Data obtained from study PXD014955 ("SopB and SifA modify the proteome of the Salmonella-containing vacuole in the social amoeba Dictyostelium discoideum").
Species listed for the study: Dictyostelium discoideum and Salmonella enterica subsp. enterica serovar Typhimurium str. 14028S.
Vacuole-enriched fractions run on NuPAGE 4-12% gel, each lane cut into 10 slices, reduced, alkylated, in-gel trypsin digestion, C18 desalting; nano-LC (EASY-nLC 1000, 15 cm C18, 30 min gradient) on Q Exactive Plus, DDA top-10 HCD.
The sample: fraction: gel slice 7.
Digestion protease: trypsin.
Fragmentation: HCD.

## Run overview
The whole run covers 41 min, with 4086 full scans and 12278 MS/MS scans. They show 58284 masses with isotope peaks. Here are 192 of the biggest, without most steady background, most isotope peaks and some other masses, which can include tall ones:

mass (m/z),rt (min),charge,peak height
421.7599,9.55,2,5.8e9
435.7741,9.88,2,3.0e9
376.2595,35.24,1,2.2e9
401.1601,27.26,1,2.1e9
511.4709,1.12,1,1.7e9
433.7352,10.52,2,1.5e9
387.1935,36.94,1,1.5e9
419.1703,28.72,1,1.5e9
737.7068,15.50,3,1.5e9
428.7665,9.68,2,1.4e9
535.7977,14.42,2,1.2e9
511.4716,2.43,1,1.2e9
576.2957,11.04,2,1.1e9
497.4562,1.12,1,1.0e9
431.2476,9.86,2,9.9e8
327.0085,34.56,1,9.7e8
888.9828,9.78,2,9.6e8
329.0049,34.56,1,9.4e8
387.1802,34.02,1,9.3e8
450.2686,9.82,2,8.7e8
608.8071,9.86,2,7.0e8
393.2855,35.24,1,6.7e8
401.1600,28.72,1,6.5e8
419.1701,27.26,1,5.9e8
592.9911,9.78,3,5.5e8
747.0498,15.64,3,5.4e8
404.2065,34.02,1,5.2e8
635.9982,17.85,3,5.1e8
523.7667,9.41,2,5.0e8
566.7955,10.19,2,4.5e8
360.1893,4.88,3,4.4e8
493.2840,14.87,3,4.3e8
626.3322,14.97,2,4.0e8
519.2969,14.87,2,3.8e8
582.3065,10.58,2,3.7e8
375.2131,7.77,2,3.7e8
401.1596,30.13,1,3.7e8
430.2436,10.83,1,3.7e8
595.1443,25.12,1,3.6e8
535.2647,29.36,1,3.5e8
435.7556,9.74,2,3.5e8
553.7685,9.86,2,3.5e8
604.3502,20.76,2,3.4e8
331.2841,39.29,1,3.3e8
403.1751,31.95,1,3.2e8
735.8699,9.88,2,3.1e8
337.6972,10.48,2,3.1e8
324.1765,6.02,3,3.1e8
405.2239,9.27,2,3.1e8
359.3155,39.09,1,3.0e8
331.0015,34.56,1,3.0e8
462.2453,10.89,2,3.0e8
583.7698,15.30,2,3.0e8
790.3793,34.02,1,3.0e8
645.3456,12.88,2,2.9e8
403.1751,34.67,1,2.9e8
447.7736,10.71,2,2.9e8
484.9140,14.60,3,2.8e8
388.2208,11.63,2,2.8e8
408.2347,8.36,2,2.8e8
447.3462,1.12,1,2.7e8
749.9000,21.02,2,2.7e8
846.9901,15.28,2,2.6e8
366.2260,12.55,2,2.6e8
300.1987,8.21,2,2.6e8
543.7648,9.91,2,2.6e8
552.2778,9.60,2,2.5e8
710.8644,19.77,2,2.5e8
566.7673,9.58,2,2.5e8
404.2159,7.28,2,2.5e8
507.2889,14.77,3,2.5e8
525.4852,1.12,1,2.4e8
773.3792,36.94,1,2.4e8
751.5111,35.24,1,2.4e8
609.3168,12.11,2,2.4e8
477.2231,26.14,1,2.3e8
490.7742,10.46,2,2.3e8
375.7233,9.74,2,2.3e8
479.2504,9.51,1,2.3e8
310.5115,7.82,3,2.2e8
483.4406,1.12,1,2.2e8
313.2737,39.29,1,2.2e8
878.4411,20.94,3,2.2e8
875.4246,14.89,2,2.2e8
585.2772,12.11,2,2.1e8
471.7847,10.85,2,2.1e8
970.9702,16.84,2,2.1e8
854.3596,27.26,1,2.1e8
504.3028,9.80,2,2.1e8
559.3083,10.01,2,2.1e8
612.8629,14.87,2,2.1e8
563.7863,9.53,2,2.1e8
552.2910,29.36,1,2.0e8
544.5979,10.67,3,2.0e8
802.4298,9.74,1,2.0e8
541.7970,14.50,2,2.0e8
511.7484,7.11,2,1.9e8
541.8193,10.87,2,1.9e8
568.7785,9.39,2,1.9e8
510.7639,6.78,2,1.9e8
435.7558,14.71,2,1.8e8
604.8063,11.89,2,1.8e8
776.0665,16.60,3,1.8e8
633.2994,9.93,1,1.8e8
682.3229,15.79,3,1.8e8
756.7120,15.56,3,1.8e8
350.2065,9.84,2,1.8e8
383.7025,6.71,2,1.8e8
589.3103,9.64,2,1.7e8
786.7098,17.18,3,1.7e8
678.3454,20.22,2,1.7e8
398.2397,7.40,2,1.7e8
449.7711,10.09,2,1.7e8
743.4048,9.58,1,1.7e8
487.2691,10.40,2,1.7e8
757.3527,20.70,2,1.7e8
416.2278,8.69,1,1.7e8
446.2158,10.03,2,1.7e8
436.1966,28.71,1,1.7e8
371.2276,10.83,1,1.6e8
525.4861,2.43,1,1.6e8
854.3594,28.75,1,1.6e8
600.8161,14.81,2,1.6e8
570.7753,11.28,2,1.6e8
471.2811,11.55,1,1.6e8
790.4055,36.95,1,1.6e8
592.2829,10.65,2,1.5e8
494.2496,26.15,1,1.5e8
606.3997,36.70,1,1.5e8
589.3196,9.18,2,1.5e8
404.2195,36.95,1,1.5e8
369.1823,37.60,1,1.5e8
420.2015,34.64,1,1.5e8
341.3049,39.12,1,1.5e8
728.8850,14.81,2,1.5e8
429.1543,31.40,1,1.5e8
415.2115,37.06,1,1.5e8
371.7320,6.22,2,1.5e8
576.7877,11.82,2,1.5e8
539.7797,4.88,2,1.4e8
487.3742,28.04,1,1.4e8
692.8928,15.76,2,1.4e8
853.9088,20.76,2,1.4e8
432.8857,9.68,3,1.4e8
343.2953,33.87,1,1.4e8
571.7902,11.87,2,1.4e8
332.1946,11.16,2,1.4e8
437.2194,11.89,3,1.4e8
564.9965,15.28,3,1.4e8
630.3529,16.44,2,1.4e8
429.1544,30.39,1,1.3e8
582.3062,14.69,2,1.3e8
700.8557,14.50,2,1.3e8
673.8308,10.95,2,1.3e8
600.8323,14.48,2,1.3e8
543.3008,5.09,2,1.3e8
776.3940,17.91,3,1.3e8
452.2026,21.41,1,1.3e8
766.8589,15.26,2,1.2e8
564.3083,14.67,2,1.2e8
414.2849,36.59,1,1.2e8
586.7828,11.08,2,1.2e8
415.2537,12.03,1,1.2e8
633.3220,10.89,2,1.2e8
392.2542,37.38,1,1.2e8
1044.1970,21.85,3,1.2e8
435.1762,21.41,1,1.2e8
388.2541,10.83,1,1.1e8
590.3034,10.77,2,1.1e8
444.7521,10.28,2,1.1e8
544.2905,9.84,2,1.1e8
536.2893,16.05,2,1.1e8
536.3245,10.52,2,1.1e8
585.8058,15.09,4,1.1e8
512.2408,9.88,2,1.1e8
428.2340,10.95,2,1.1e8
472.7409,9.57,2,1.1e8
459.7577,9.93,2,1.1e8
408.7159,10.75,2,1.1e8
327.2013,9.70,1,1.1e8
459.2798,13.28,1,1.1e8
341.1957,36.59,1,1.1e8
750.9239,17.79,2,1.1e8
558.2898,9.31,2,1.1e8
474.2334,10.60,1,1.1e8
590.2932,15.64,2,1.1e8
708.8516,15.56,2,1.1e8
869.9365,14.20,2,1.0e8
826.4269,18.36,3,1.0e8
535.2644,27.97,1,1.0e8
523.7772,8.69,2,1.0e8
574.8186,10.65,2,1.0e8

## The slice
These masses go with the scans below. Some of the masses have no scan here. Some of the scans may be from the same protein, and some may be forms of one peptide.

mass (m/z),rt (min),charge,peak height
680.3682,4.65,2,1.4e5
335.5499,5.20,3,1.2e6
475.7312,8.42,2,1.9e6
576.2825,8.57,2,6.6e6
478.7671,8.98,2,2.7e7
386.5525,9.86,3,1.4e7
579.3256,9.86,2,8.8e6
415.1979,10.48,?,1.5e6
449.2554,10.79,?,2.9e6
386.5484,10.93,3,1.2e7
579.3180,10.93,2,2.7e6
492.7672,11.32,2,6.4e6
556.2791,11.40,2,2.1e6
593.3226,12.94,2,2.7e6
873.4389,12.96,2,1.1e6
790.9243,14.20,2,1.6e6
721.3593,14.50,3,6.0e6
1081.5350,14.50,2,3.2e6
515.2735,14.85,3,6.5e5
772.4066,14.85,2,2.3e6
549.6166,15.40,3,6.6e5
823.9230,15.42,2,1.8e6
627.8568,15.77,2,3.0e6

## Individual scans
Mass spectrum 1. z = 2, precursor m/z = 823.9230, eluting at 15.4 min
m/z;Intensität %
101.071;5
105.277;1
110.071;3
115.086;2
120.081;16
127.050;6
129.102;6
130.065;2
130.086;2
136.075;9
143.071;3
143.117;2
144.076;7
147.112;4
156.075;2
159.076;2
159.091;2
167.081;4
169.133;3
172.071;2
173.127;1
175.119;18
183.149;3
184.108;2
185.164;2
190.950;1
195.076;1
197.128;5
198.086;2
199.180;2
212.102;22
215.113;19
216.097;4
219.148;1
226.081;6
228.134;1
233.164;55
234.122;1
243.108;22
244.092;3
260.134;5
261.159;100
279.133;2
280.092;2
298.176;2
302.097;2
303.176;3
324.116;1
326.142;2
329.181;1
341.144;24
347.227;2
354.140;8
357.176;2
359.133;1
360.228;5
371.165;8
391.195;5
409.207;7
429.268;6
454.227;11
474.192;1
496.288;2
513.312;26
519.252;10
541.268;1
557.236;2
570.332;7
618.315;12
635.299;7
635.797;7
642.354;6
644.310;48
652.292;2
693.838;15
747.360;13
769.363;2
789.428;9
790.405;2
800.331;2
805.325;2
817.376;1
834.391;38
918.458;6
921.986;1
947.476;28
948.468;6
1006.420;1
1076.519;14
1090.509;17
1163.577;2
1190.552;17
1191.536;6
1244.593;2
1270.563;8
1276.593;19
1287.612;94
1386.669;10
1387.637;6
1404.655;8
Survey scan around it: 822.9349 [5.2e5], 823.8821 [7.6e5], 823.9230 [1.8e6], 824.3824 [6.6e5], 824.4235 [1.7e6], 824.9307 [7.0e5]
Likeliest peptide: IFVPNELSEVQTDR
P(correct): 99%
From: Uncharacterized protein (DDB_G0271036, Q55CC7)
Peak labels: Imm-Q at 101.07 | Imm-F at 120.08 | int(VP-CO) at 169.13 | y1 at 175.12 | int(PN-CO) at 184.11 | int(VP) at 197.13 | int(PN) at 212.10 | int(NE-CO) at 216.10 | int(NE-H2O) at 226.08 | int(VQ) at 228.13 | a2 at 233.16 | int(NE) at 244.09 | b2 at 261.16 | int(VQT) at 329.18 | int(PNE) at 341.14 | int(NEL) at 357.18 | b3 at 360.23 | y3 at 391.20 | int(PNEL) at 454.23 | y4 at 519.25 | y5 at 618.32 | y11-H2O^2 at 635.30 | y11-NH3^2 at 635.80 | y11^2 at 644.31 | y12^2 at 693.84 | y6 at 747.36 | y7-NH3 at 817.38 | y7 at 834.39 | y8 at 947.48 | y9 at 1076.52 | y10 at 1190.55 | y11 at 1287.61 | y12 at 1386.67

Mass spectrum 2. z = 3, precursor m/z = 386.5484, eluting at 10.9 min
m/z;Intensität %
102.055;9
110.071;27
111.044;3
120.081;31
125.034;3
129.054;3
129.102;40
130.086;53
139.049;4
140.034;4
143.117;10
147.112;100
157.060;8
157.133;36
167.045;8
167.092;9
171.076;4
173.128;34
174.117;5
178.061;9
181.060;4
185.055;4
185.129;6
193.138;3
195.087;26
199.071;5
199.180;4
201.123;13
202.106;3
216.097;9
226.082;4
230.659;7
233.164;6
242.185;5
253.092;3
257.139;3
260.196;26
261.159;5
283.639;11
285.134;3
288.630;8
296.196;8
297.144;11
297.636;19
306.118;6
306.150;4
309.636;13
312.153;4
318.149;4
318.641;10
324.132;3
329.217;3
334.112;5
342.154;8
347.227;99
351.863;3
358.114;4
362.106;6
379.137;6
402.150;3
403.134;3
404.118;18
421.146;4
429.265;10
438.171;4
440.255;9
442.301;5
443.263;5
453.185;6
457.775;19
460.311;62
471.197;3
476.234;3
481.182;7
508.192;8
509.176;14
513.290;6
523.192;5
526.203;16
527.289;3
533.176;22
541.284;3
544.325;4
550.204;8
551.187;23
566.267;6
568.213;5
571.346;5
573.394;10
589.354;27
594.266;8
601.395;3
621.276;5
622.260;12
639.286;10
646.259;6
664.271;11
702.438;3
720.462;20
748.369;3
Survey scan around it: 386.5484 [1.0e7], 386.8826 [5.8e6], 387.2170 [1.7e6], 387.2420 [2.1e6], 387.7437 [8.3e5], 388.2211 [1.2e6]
Likeliest peptide: NEGHFIISIK
P(correct): 99%
From: rRNA 2'-O-methyltransferase fibrillarin (fbl, Q55CW0)
Peak labels: Imm-E at 102.06 | Imm-H at 110.07 | Imm-F at 120.08 | y1-H2O at 129.10 | y1-NH3 at 130.09 | y1 at 147.11 | int(GH-CO) at 167.09 | int(IS-CO) at 173.13 | y3^2 at 174.12 | int(GH) at 195.09 | int(IS) at 201.12 | a2 at 216.10 | b2-H2O at 226.08 | y4^2 at 230.66 | int(FI-CO) at 233.16 | y2-H2O at 242.19 | int(HF-CO) at 257.14 | y2 at 260.20 | int(FI) at 261.16 | int(HF) at 285.13 | y3-H2O at 329.22 | int(GHF) at 342.15 | y3 at 347.23 | b4-NH3 at 421.15 | y7^2 at 429.27 | b4 at 438.17 | y4-H2O at 442.30 | y8^2 at 457.78 | y4 at 460.31 | int(EGHF) at 471.20 | y9-H2O^2 at 513.29 | b5-NH3 at 568.21 | y5 at 573.39 | y6 at 720.46

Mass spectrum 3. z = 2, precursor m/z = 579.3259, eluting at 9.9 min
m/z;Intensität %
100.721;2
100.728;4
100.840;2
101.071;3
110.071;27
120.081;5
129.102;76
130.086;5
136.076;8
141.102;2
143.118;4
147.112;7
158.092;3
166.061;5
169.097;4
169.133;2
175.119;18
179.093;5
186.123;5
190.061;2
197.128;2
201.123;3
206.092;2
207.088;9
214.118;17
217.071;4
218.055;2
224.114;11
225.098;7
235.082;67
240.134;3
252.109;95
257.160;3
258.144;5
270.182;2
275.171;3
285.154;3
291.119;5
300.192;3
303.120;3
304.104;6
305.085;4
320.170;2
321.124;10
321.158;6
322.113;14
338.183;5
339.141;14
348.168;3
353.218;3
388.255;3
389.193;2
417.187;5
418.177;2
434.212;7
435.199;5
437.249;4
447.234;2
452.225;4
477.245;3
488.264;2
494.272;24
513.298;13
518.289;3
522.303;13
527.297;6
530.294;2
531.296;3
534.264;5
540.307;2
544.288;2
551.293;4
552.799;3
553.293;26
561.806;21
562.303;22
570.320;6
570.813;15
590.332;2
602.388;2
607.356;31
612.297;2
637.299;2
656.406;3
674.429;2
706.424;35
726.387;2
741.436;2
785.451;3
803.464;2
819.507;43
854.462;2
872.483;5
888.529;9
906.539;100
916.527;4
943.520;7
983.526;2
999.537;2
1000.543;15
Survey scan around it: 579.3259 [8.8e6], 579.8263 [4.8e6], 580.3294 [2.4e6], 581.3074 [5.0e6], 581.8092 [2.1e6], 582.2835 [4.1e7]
Likeliest peptide: NHSLVIGVYR
P(correct): 99%
From: rRNA 2'-O-methyltransferase fibrillarin (fbl, Q55CW0)
Peak labels: Imm-H at 110.07 | Imm-Y at 136.08 | y1-NH3 at 158.09 | y1 at 175.12 | int(SL) at 201.12 | int(HS-H2O) at 207.09 | a2 at 224.11 | int(HS) at 225.10 | b2-NH3 at 235.08 | b2 at 252.11 | int(VIG) at 270.18 | int(SLV) at 300.19 | y2-H2O at 320.17 | y2-NH3 at 321.16 | b3-NH3 at 322.11 | y2 at 338.18 | b3 at 339.14 | b4-H2O at 434.21 | b4-NH3 at 435.20 | y3 at 437.25 | b4 at 452.23 | y4-NH3 at 477.25 | y4 at 494.27 | y9-H2O^2 at 513.30 | y9^2 at 522.30 | b5-NH3 at 534.26 | b5 at 551.29 | parent-H2O^2 at 570.32 | parent-NH3^2 at 570.81 | y5-NH3 at 590.33 | y5 at 607.36 | y6 at 706.42 | y7 at 819.51 | y8-H2O at 888.53 | y8 at 906.54 | b9 at 983.53

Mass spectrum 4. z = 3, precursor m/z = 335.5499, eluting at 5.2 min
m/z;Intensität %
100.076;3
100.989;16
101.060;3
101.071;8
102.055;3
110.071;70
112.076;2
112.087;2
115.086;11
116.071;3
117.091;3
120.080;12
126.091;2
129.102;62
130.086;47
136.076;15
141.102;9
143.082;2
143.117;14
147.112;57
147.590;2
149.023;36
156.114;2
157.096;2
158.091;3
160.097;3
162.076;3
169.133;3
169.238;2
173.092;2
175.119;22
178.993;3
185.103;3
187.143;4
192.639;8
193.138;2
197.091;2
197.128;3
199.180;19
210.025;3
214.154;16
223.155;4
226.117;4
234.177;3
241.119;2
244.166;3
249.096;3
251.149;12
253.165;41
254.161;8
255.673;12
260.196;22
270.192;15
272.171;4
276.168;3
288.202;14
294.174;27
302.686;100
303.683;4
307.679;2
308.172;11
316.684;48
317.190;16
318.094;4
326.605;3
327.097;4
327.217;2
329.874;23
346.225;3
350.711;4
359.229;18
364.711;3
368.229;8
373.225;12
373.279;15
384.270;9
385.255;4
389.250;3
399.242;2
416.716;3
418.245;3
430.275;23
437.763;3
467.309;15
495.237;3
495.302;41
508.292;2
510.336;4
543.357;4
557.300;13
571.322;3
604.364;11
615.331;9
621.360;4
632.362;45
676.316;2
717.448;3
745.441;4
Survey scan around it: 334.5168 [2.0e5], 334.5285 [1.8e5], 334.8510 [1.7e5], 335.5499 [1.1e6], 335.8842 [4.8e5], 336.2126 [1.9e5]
Likeliest peptide: LRPQHLLK
P(correct): 98%
From: rRNA 2'-O-methyltransferase fibrillarin (fbl, Q55CW0)
Peak labels: Imm-Q at 101.07 | Imm-H at 110.07 | Imm-R-NH3 at 112.09 | y1-H2O at 129.10 | y1-NH3 at 130.09 | y1 at 147.11 | b3-H2O^2 at 175.12 | y3^2 at 187.14 | int(HL-CO) at 223.16 | int(PQ) at 226.12 | int(HL) at 251.15 | b2-NH3 at 253.17 | int(RP) at 254.16 | y4^2 at 255.67 | y2 at 260.20 | b2 at 270.19 | b5-H2O^2 at 307.68 | b5-NH3^2 at 308.17 | b5^2 at 316.68 | parent-NH3^3 at 329.87 | b6-NH3^2 at 364.71 | y6^2 at 368.23 | b6^2 at 373.23 | y3 at 373.28 | y7-NH3^2 at 437.76 | a4 at 467.31 | b4 at 495.30 | y4 at 510.34 | a5 at 604.36 | b5-NH3 at 615.33 | b5 at 632.36 | a6 at 717.45 | b6 at 745.44

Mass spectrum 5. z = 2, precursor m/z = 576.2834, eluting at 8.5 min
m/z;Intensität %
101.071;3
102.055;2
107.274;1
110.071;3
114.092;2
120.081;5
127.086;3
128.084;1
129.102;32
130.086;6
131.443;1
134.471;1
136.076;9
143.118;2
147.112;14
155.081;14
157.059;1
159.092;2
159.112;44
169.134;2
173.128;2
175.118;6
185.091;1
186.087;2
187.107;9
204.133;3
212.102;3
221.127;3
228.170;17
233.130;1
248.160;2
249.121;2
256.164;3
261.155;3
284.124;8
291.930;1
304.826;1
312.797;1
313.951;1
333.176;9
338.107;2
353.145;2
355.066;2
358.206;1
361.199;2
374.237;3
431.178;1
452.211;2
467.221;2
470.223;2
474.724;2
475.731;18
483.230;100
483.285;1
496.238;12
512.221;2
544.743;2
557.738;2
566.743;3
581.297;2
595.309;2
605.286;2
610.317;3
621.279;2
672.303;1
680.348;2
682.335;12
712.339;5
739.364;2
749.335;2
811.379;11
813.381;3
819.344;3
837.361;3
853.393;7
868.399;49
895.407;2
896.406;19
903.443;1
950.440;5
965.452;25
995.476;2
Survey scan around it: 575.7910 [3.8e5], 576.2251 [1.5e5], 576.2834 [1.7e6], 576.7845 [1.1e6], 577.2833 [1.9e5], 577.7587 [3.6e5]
Likeliest peptide: SVPGESVYGEK
P(correct): 99%
From: rRNA 2'-O-methyltransferase fibrillarin (fbl, Q55CW0)
Peak labels: Imm-E at 102.06 | int(PG-CO) at 127.09 | y1-H2O at 129.10 | y1-NH3 at 130.09 | Imm-Y at 136.08 | y1 at 147.11 | int(PG) at 155.08 | a2 at 159.11 | b2 at 187.11 | a3 at 256.16 | int(PGE) at 284.12 | y3 at 333.18 | b5-H2O at 452.21 | b5 at 470.22 | y9-NH3^2 at 474.72 | y9^2 at 483.23 | y4 at 496.24 | y5 at 595.31 | y6 at 682.34 | y7 at 811.38 | y8 at 868.40 | y9 at 965.45

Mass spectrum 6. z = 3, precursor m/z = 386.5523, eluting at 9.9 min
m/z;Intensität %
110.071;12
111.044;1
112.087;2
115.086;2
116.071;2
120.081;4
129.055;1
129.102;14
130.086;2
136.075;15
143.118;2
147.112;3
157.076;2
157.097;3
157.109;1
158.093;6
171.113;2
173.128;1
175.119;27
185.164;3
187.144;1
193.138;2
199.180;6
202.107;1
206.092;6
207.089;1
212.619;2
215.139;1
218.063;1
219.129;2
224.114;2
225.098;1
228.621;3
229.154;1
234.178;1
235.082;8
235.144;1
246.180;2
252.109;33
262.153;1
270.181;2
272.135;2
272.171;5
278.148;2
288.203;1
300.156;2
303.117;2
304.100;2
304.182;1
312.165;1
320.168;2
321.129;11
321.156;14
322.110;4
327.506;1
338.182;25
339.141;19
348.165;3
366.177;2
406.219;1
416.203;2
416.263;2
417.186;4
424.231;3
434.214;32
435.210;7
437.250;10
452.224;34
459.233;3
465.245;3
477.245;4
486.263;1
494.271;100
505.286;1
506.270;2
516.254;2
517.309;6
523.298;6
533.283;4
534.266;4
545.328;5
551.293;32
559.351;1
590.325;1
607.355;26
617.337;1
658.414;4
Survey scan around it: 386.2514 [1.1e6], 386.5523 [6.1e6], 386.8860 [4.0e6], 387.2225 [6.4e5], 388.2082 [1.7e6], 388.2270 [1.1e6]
Same neutral mass as scan 3, in a different charge state and at about the same time. Shared peaks include that scan's b3, b4, b5, y1, y2, y3, y4 and y5.
Likeliest peptide: NHSLVIGVYR
P(correct): 99%
From: rRNA 2'-O-methyltransferase fibrillarin (fbl, Q55CW0)
Peak labels: Imm-H at 110.07 | Imm-R-NH3 at 112.09 | int(GV-CO) at 129.10 | Imm-Y at 136.08 | int(IG-CO) at 143.12 | int(GV) at 157.10 | y1-H2O at 157.11 | y1-NH3 at 158.09 | int(IG) at 171.11 | y1 at 175.12 | int(HS-H2O) at 207.09 | y3^2 at 219.13 | a2 at 224.11 | int(HS) at 225.10 | b2-NH3 at 235.08 | b2 at 252.11 | int(VIG) at 270.18 | y5^2 at 304.18 | b3-H2O at 321.13 | y2-NH3 at 321.16 | y2 at 338.18 | b3 at 339.14 | a4 at 424.23 | b4-H2O at 434.21 | y3 at 437.25 | b4 at 452.22 | y4-NH3 at 477.25 | y4 at 494.27 | a5 at 523.30 | b5-H2O at 533.28 | b5-NH3 at 534.27 | b5 at 551.29 | y5-NH3 at 590.33 | y5 at 607.36

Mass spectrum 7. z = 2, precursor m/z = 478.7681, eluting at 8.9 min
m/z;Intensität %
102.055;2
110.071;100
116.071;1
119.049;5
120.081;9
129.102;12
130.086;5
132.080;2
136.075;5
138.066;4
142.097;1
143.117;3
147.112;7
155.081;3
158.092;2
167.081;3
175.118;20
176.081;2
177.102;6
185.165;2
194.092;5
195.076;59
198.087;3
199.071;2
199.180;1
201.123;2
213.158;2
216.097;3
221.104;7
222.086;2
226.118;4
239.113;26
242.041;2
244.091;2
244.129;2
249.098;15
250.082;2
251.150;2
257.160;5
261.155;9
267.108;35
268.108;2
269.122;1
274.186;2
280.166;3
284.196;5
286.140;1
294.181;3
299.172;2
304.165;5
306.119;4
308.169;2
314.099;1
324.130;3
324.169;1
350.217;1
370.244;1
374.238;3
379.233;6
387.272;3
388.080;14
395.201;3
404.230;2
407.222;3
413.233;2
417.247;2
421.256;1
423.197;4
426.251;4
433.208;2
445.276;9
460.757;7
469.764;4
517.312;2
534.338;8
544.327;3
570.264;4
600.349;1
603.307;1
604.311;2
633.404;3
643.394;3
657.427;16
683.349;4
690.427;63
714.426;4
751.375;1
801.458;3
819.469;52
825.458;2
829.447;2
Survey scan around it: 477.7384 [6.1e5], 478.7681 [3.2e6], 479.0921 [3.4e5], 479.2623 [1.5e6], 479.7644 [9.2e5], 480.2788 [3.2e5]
Likeliest peptide: HEGVFIVR
P(correct): 99%
From: rRNA 2'-O-methyltransferase fibrillarin (fbl, Q55CW0)
Peak labels: Imm-E at 102.06 | Imm-H at 110.07 | Imm-F at 120.08 | y1-NH3 at 158.09 | y1 at 175.12 | int(IV-CO) at 185.17 | int(IV) at 213.16 | a2 at 239.11 | b2-H2O at 249.10 | y2-NH3 at 257.16 | b2 at 267.11 | y2 at 274.19 | int(EGV) at 286.14 | int(GVF) at 304.17 | b3-H2O at 306.12 | b3 at 324.13 | y3-NH3 at 370.24 | y3 at 387.27 | a4 at 395.20 | int(GVFI) at 417.25 | b4 at 423.20 | int(EGVF) at 433.21 | parent-H2O^2 at 469.76 | y4-NH3 at 517.31 | y4 at 534.34 | b5 at 570.26 | y5 at 633.40 | b6 at 683.35 | y6 at 690.43 | y7-H2O at 801.46 | y7 at 819.47

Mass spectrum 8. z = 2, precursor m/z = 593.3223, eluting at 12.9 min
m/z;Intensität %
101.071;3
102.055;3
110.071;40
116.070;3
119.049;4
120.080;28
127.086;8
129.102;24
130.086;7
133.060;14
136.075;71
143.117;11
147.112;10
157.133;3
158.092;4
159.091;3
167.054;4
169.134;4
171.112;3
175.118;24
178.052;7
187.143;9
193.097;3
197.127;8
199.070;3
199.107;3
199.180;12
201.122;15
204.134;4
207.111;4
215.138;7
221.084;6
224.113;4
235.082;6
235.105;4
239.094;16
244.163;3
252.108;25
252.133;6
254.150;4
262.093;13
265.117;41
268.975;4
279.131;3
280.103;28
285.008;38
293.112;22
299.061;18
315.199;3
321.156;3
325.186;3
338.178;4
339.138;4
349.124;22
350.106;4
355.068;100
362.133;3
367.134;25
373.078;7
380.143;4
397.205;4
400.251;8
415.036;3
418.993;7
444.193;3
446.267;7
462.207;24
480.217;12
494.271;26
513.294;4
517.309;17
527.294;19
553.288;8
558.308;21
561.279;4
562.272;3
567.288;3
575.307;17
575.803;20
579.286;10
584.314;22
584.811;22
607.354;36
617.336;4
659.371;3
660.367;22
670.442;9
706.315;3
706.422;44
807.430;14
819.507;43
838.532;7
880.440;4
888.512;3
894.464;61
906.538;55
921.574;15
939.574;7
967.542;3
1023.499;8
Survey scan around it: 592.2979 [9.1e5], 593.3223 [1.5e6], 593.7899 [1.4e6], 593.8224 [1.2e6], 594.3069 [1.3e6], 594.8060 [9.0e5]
Compared with scan 3, the neutral mass is about 27.99 Da heavier. Shared peaks include scan 3's y1, y2, y4, y5, y6, y7 and y8. Shifted by that mass: that scan's b2 to 280.10, b3 to 367.13, b4 to 480.22, b5 to 579.29.
Likeliest peptide: (fo)-NHSLVIGVYR
P(correct): 90%
From: rRNA 2'-O-methyltransferase fibrillarin (fbl, Q55CW0)
Peak labels: Imm-H at 110.07 | Imm-Y at 136.08 | int(IG-CO) at 143.12 | y1-NH3 at 158.09 | int(IG) at 171.11 | y1 at 175.12 | int(SL) at 201.12 | a2 at 252.11 | b2-H2O at 262.09 | b2 at 280.10 | y2-NH3 at 321.16 | y2 at 338.18 | a3 at 339.14 | b3-H2O at 349.12 | b3-NH3 at 350.11 | b3 at 367.13 | b4-H2O at 462.21 | b4 at 480.22 | y4 at 494.27 | y9-H2O^2 at 513.29 | b5-H2O at 561.28 | b5 at 579.29 | parent-H2O^2 at 584.31 | parent-NH3^2 at 584.81 | y5 at 607.35 | y6 at 706.42 | y7 at 819.51 | y8 at 906.54

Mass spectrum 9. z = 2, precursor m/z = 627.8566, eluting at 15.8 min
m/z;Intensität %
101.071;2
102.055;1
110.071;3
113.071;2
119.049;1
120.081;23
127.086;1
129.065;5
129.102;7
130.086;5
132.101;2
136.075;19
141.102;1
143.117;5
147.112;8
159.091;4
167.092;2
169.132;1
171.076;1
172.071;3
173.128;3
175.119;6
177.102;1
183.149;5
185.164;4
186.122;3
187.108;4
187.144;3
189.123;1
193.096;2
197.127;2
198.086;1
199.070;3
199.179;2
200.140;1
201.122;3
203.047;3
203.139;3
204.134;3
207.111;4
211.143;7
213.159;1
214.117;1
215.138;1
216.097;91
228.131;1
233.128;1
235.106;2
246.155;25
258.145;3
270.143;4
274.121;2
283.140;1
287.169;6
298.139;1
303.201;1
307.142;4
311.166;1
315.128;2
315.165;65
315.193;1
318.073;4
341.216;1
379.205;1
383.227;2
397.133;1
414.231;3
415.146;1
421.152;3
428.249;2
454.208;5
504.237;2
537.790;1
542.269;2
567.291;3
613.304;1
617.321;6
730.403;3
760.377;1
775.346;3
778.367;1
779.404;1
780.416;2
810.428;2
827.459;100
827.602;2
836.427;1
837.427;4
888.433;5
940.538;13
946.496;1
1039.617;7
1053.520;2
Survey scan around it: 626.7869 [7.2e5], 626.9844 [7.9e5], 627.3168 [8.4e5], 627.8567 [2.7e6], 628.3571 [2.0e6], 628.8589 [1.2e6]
Likeliest peptide: TNVIPIIE(me)DAR
P(correct): 85%
From: rRNA 2'-O-methyltransferase fibrillarin (fbl, Q55CW0)
Peak labels: y1 at 175.12 | int(IP-CO) at 183.15 | int(VI-CO) at 185.16 | int(NV-CO) at 186.12 | b2-H2O at 198.09 | b2-NH3 at 199.07 | int(IP) at 211.14 | int(VI) at 213.16 | int(NV) at 214.12 | b2 at 216.10 | y2 at 246.16 | a3 at 287.17 | b3-NH3 at 298.14 | b3 at 315.17 | y7^2 at 414.23 | b4 at 428.25 | y4 at 504.24 | y5 at 617.32 | y6 at 730.40 | y7-NH3 at 810.43 | y7 at 827.46 | y8 at 940.54 | y9 at 1039.62

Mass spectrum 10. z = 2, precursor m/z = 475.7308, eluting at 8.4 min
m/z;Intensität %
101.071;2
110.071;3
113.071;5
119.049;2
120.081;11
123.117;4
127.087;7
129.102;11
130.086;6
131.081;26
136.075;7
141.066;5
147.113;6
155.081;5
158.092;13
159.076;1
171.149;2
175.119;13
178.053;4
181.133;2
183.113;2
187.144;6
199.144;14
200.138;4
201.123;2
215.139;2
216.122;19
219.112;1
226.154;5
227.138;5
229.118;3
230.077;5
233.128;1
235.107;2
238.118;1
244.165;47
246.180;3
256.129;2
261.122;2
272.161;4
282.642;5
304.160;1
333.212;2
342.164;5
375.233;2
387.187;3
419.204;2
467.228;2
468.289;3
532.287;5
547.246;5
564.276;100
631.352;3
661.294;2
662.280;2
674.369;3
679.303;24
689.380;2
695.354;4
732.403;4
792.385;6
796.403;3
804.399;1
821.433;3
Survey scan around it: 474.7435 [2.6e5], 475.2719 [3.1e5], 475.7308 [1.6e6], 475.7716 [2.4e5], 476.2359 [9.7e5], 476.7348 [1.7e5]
Likeliest peptide: (cam)-TLDPYER
P(correct): 90%
From: rRNA 2'-O-methyltransferase fibrillarin (fbl, Q55CW0)
Peak labels: a1 at 131.08 | Imm-Y at 136.08 | y1-NH3 at 158.09 | b1 at 159.08 | y1 at 175.12 | int(LD-CO) at 201.12 | int(LD) at 229.12 | int(PY-CO) at 233.13 | a2 at 244.17 | int(PY) at 261.12 | b2 at 272.16 | y4^2 at 282.64 | y2 at 304.16 | b3 at 387.19 | y3 at 467.23 | y4-NH3 at 547.25 | y4 at 564.28 | y5-H2O at 661.29 | y5-NH3 at 662.28 | y5 at 679.30 | y6 at 792.39

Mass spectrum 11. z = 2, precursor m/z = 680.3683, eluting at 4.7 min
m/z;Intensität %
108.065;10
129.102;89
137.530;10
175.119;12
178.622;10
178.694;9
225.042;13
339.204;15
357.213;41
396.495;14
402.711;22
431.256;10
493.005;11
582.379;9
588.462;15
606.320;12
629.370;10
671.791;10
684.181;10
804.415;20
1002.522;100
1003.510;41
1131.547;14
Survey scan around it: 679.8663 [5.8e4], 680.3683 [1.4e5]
Likeliest peptide: KVEPTPTTTTQR at M+1
P(correct): 90%
From: Uncharacterized transmembrane protein DDB_G0282483 (DDB_G0282483, Q54SG3)
Peak labels: y1 at 175.12 | b3-H2O at 339.20 | b3 at 357.21 | y7^2 at 402.71 | y5 at 606.32 | y7 at 804.42 | y9 at 1002.52

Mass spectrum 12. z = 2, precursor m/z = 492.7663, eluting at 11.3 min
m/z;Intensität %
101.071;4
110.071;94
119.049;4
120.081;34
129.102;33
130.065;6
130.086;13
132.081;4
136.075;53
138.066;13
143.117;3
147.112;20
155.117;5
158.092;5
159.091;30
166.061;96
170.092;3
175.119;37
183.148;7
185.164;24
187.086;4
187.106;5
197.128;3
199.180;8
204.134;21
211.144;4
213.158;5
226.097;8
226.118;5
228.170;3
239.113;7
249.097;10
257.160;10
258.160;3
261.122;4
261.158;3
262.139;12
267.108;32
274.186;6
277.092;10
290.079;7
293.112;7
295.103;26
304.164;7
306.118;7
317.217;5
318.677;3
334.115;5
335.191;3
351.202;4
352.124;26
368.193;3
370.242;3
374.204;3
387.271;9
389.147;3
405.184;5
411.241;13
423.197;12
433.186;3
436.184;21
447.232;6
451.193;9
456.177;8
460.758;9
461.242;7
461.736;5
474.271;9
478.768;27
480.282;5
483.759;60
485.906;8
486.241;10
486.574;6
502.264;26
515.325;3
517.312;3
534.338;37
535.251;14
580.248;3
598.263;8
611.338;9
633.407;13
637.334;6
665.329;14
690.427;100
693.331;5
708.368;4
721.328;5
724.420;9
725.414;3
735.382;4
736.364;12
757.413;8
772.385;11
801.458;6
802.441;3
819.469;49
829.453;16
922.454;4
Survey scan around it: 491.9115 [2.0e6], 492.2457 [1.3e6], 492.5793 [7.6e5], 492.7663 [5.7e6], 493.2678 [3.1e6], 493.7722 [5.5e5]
Compared with scan 7, the neutral mass is about 28.00 Da heavier. The peaks in common include that scan's y1, y2, y3, y4, y5, y6 and y7. Shifted by that mass: scan 7's b2 to 295.10, b3 to 352.12, b4 to 451.19, b5 to 598.26.
Likeliest peptide: (fo)-HEGVFIVR
P(correct): 90%
From: rRNA 2'-O-methyltransferase fibrillarin (fbl, Q55CW0)
Peak labels: Imm-H at 110.07 | Imm-F at 120.08 | a1 at 138.07 | y1-NH3 at 158.09 | b1 at 166.06 | y1 at 175.12 | int(IV-CO) at 185.16 | int(IV) at 213.16 | b4^2 at 226.10 | y2-NH3 at 257.16 | int(FI) at 261.16 | a2 at 267.11 | y2 at 274.19 | b2-H2O at 277.09 | b2 at 295.10 | int(GVF) at 304.16 | b3-H2O at 334.12 | b3 at 352.12 | y3-NH3 at 370.24 | y3 at 387.27 | a4 at 423.20 | b4-H2O at 433.19 | b4 at 451.19 | parent-H2O^2 at 483.76 | y4-NH3 at 517.31 | y4 at 534.34 | b5-H2O at 580.25 | b5 at 598.26 | y5 at 633.41 | y6 at 690.43 | b6-H2O at 693.33 | y7-H2O at 801.46 | y7-NH3 at 802.44 | y7 at 819.47

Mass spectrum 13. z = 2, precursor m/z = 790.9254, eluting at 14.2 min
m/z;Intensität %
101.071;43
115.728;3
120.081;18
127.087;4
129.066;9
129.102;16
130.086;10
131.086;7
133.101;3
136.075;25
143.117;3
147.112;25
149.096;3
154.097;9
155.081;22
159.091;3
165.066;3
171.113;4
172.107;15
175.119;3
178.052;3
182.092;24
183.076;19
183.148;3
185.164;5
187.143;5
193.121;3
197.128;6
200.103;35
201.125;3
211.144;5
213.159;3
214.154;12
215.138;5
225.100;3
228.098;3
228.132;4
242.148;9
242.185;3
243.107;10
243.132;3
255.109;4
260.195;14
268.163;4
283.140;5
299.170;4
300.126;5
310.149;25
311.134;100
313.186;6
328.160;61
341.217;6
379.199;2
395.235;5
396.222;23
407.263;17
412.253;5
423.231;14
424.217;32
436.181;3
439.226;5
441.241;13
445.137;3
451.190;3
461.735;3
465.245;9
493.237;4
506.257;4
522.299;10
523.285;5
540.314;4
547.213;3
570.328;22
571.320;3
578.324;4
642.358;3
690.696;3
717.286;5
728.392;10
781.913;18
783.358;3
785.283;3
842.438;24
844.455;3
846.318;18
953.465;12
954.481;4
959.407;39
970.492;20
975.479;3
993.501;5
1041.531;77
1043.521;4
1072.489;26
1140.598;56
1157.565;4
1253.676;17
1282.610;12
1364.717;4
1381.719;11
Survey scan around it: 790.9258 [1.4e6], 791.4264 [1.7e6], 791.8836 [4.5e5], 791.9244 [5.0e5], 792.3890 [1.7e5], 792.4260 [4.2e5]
Likeliest peptide: QAQIVAQNSAYFLK
P(correct): 99%
From: rRNA 2'-O-methyltransferase fibrillarin (fbl, Q55CW0)
Peak labels: a1 at 101.07 | Imm-F at 120.08 | y1-H2O at 129.10 | y1-NH3 at 130.09 | Imm-Y at 136.08 | int(VA-CO) at 143.12 | y1 at 147.11 | int(VA) at 171.11 | a2 at 172.11 | b2-H2O at 182.09 | b2-NH3 at 183.08 | int(IV-CO) at 185.16 | b2 at 200.10 | int(IV) at 213.16 | int(QI-CO) at 214.15 | int(QI) at 242.15 | y2-H2O at 242.19 | int(QN) at 243.11 | y2 at 260.20 | int(VAQ) at 299.17 | b3-H2O at 310.15 | b3-NH3 at 311.13 | int(AQI) at 313.19 | b3 at 328.16 | int(QIV) at 341.22 | y3 at 407.26 | int(AQIV) at 412.25 | b4-H2O at 423.23 | b4-NH3 at 424.22 | int(NSAY) at 436.18 | b4 at 441.24 | b5-H2O at 522.30 | b5-NH3 at 523.29 | b5 at 540.31 | y4 at 570.33 | y6 at 728.39 | parent-H2O^2 at 781.91 | y7 at 842.44 | y8-NH3 at 953.47 | y8 at 970.49 | b10-H2O at 993.50 | y9 at 1041.53 | y10 at 1140.60 | b11-NH3 at 1157.57 | y11 at 1253.68 | y12-NH3 at 1364.72 | y12 at 1381.72

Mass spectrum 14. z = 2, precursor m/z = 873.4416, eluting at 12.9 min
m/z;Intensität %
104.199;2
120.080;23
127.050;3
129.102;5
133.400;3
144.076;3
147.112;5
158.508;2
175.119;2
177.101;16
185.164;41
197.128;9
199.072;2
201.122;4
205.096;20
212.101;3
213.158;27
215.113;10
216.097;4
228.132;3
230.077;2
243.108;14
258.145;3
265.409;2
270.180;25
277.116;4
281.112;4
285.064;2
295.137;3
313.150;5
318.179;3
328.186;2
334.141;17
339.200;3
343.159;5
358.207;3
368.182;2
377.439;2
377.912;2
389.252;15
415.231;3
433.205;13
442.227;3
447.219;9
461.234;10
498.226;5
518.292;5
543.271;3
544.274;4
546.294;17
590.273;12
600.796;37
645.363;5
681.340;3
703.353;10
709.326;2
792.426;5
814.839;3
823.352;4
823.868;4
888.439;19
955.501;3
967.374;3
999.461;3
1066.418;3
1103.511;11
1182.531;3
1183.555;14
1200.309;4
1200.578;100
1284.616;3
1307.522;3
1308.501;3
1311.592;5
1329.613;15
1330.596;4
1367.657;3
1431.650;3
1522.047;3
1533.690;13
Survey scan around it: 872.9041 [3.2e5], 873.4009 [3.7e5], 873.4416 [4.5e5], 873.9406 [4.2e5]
Likeliest peptide: VIGFEPSQGQIENAEK
P(correct): 99%
From: Putative methyltransferase DDB_G0268948 (DDB_G0268948, Q55EX9)
Peak labels: Imm-F at 120.08 | y1-H2O at 129.10 | y1 at 147.11 | int(GF-CO) at 177.10 | a2 at 185.16 | int(GF) at 205.10 | b2 at 213.16 | int(SQ) at 216.10 | y2-H2O at 258.15 | b3 at 270.18 | int(FE) at 277.12 | int(PSQ-H2O) at 295.14 | int(PSQ) at 313.15 | int(IGF) at 318.18 | int(GFE) at 334.14 | int(IGFE) at 447.22 | y4 at 461.23 | int(PSQGQ) at 498.23 | a5 at 518.29 | y10-H2O^2 at 543.27 | b5 at 546.29 | y5 at 590.27 | y11^2 at 600.80 | y6 at 703.35 | y8 at 888.44 | y9-NH3 at 999.46 | y10 at 1103.51 | y11-NH3 at 1183.56 | y11 at 1200.58 | y12-H2O at 1311.59 | y12 at 1329.61 | y14 at 1533.69

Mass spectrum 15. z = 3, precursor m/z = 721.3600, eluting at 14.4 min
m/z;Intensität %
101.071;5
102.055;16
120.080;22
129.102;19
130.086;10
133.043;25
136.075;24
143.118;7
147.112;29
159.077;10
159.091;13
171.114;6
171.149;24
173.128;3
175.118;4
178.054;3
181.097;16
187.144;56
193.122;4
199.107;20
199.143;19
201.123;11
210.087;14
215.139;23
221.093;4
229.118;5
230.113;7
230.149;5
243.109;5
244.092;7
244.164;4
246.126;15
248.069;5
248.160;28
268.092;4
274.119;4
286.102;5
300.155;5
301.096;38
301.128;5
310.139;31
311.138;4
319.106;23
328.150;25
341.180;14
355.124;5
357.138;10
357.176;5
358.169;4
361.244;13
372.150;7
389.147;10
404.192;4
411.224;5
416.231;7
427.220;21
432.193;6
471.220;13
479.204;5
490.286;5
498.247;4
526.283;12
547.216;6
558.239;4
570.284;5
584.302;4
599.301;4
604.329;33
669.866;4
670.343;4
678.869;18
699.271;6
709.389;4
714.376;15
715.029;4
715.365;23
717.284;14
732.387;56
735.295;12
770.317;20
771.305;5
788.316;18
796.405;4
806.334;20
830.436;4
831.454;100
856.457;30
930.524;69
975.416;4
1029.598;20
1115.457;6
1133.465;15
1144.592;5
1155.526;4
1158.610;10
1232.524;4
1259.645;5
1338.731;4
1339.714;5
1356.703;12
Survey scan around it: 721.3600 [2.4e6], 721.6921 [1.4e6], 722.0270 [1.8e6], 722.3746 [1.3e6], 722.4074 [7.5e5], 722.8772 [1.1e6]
Likeliest peptide: ASC(cam)IDSTAPTEVVVQNEITK
P(correct): 99%
From: rRNA 2'-O-methyltransferase fibrillarin (fbl, Q55CW0)
Peak labels: Imm-Q at 101.07 | Imm-E at 102.06 | y1-H2O at 129.10 | y1-NH3 at 130.09 | Imm-C(cam) at 133.04 | y1 at 147.11 | b2 at 159.08 | int(PT-CO) at 171.11 | int(VV-CO) at 171.15 | int(PT-H2O) at 181.10 | int(IT-CO) at 187.14 | int(PT) at 199.11 | int(VV) at 199.14 | int(ID-CO) at 201.12 | int(IT) at 215.14 | int(ID) at 229.12 | y2-H2O at 230.15 | int(QN) at 243.11 | int(NE) at 244.09 | int(C(cam)I-CO) at 246.13 | int(SC(cam)) at 248.07 | y2 at 248.16 | int(C(cam)I) at 274.12 | b3-H2O at 301.10 | int(PTE-H2O) at 310.14 | b3 at 319.11 | int(PTE) at 328.15 | int(NEI) at 357.18 | y3 at 361.24 | int(QNE) at 372.15 | int(C(cam)ID) at 389.15 | a4 at 404.19 | y7^2 at 416.23 | int(PTEV) at 427.22 | b4 at 432.19 | int(VQNE) at 471.22 | y4 at 490.29 | int(PTEVV) at 526.28 | b5 at 547.22 | y5 at 604.33 | y12-H2O^2 at 669.87 | y12^2 at 678.87 | y6-H2O at 714.38 | b7-H2O at 717.28 | y6 at 732.39 | b7 at 735.30 | b8-H2O at 788.32 | b8 at 806.33 | y7 at 831.45 | y8 at 930.52 | y9 at 1029.60 | b11-H2O at 1115.46 | b11 at 1133.47 | y12-H2O at 1338.73 | y12-NH3 at 1339.71

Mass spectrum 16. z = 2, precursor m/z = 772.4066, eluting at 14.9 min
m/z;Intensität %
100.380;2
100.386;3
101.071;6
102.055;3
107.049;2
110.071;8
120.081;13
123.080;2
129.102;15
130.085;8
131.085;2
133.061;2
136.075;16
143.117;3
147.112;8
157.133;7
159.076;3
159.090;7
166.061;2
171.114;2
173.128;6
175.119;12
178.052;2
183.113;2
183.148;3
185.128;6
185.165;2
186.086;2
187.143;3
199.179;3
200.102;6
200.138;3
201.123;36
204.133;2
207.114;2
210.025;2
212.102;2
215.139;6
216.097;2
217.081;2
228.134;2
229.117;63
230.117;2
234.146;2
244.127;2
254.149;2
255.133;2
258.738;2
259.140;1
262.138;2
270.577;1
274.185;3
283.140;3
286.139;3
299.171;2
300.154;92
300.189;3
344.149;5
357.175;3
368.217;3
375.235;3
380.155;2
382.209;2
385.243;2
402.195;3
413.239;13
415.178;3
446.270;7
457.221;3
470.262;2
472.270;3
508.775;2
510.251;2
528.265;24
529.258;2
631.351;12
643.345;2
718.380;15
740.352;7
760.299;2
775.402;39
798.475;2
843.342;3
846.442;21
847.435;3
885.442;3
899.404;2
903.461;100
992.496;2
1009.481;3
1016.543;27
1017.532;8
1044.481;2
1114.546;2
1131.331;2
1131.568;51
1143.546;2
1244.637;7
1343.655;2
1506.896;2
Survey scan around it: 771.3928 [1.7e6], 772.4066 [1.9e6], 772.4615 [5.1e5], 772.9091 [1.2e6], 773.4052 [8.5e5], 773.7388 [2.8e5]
Likeliest peptide: DLAIDIGAGSGQATVR
P(correct): 99%
From: Putative methyltransferase DDB_G0268948 (DDB_G0268948, Q55EX9)
Peak labels: Imm-Q at 101.07 | int(IG-CO) at 143.12 | int(LA-CO) at 157.13 | int(IG) at 171.11 | y1 at 175.12 | int(LA) at 185.13 | int(GQ) at 186.09 | int(QA) at 200.10 | a2 at 201.12 | int(AGS) at 216.10 | b2 at 229.12 | y2 at 274.19 | int(DIG) at 286.14 | int(IGAG) at 299.17 | b3 at 300.15 | int(DIGA) at 357.18 | y3 at 375.24 | a4 at 385.24 | b4 at 413.24 | y4 at 446.27 | y11^2 at 508.78 | b5-H2O at 510.25 | b5 at 528.27 | y6 at 631.35 | y7 at 718.38 | y8 at 775.40 | y9 at 846.44 | y10-H2O at 885.44 | y10 at 903.46 | y11 at 1016.54 | y12-NH3 at 1114.55 | y12 at 1131.57

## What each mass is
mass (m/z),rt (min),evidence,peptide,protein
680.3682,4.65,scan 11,KVEPTPTTTTQR at M+1,DDB_G0282483
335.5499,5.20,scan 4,LRPQHLLK,fbl
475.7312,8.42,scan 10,(cam)-TLDPYER,fbl
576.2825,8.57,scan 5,SVPGESVYGEK,fbl
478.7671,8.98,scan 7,HEGVFIVR,fbl
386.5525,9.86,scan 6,NHSLVIGVYR,fbl
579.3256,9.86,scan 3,NHSLVIGVYR,fbl
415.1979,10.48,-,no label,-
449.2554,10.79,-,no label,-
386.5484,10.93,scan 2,NEGHFIISIK,fbl
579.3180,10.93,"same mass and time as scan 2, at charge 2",NEGHFIISIK,fbl
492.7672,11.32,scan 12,(fo)-HEGVFIVR,fbl
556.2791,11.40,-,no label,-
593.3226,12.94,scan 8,(fo)-NHSLVIGVYR,fbl
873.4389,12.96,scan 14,VIGFEPSQGQIENAEK,DDB_G0268948
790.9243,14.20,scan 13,QAQIVAQNSAYFLK,fbl
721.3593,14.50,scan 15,ASC(cam)IDSTAPTEVVVQNEITK,fbl
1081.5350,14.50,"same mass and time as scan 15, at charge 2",ASC(cam)IDSTAPTEVVVQNEITK,fbl
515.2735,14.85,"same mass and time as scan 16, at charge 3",DLAIDIGAGSGQATVR,DDB_G0268948
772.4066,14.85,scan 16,DLAIDIGAGSGQATVR,DDB_G0268948
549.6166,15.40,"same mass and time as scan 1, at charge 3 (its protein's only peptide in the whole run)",IFVPNELSEVQTDR,Uncharacterized protein (Q55CC7) (rests on one peptide)
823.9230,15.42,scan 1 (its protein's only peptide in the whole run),IFVPNELSEVQTDR,Uncharacterized protein (Q55CC7) (rests on one peptide)
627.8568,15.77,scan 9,TNVIPIIE(me)DAR,fbl

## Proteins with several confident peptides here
- Scans 2, 3, 4, 5, 6, 7, 8, 9, 10, 12, 13 and 15: 9 peptides of rRNA 2'-O-methyltransferase fibrillarin (fbl, Q55CW0). These scans cover residues 105-112, 123-133, 220-230, 254-297 and 303-327 of its 334 residues.
- Scans 14 and 16: 2 peptides of Putative methyltransferase DDB_G0268948 (DDB_G0268948, Q55EX9). These scans cover residues 46-61 and 69-84 of its 263 residues.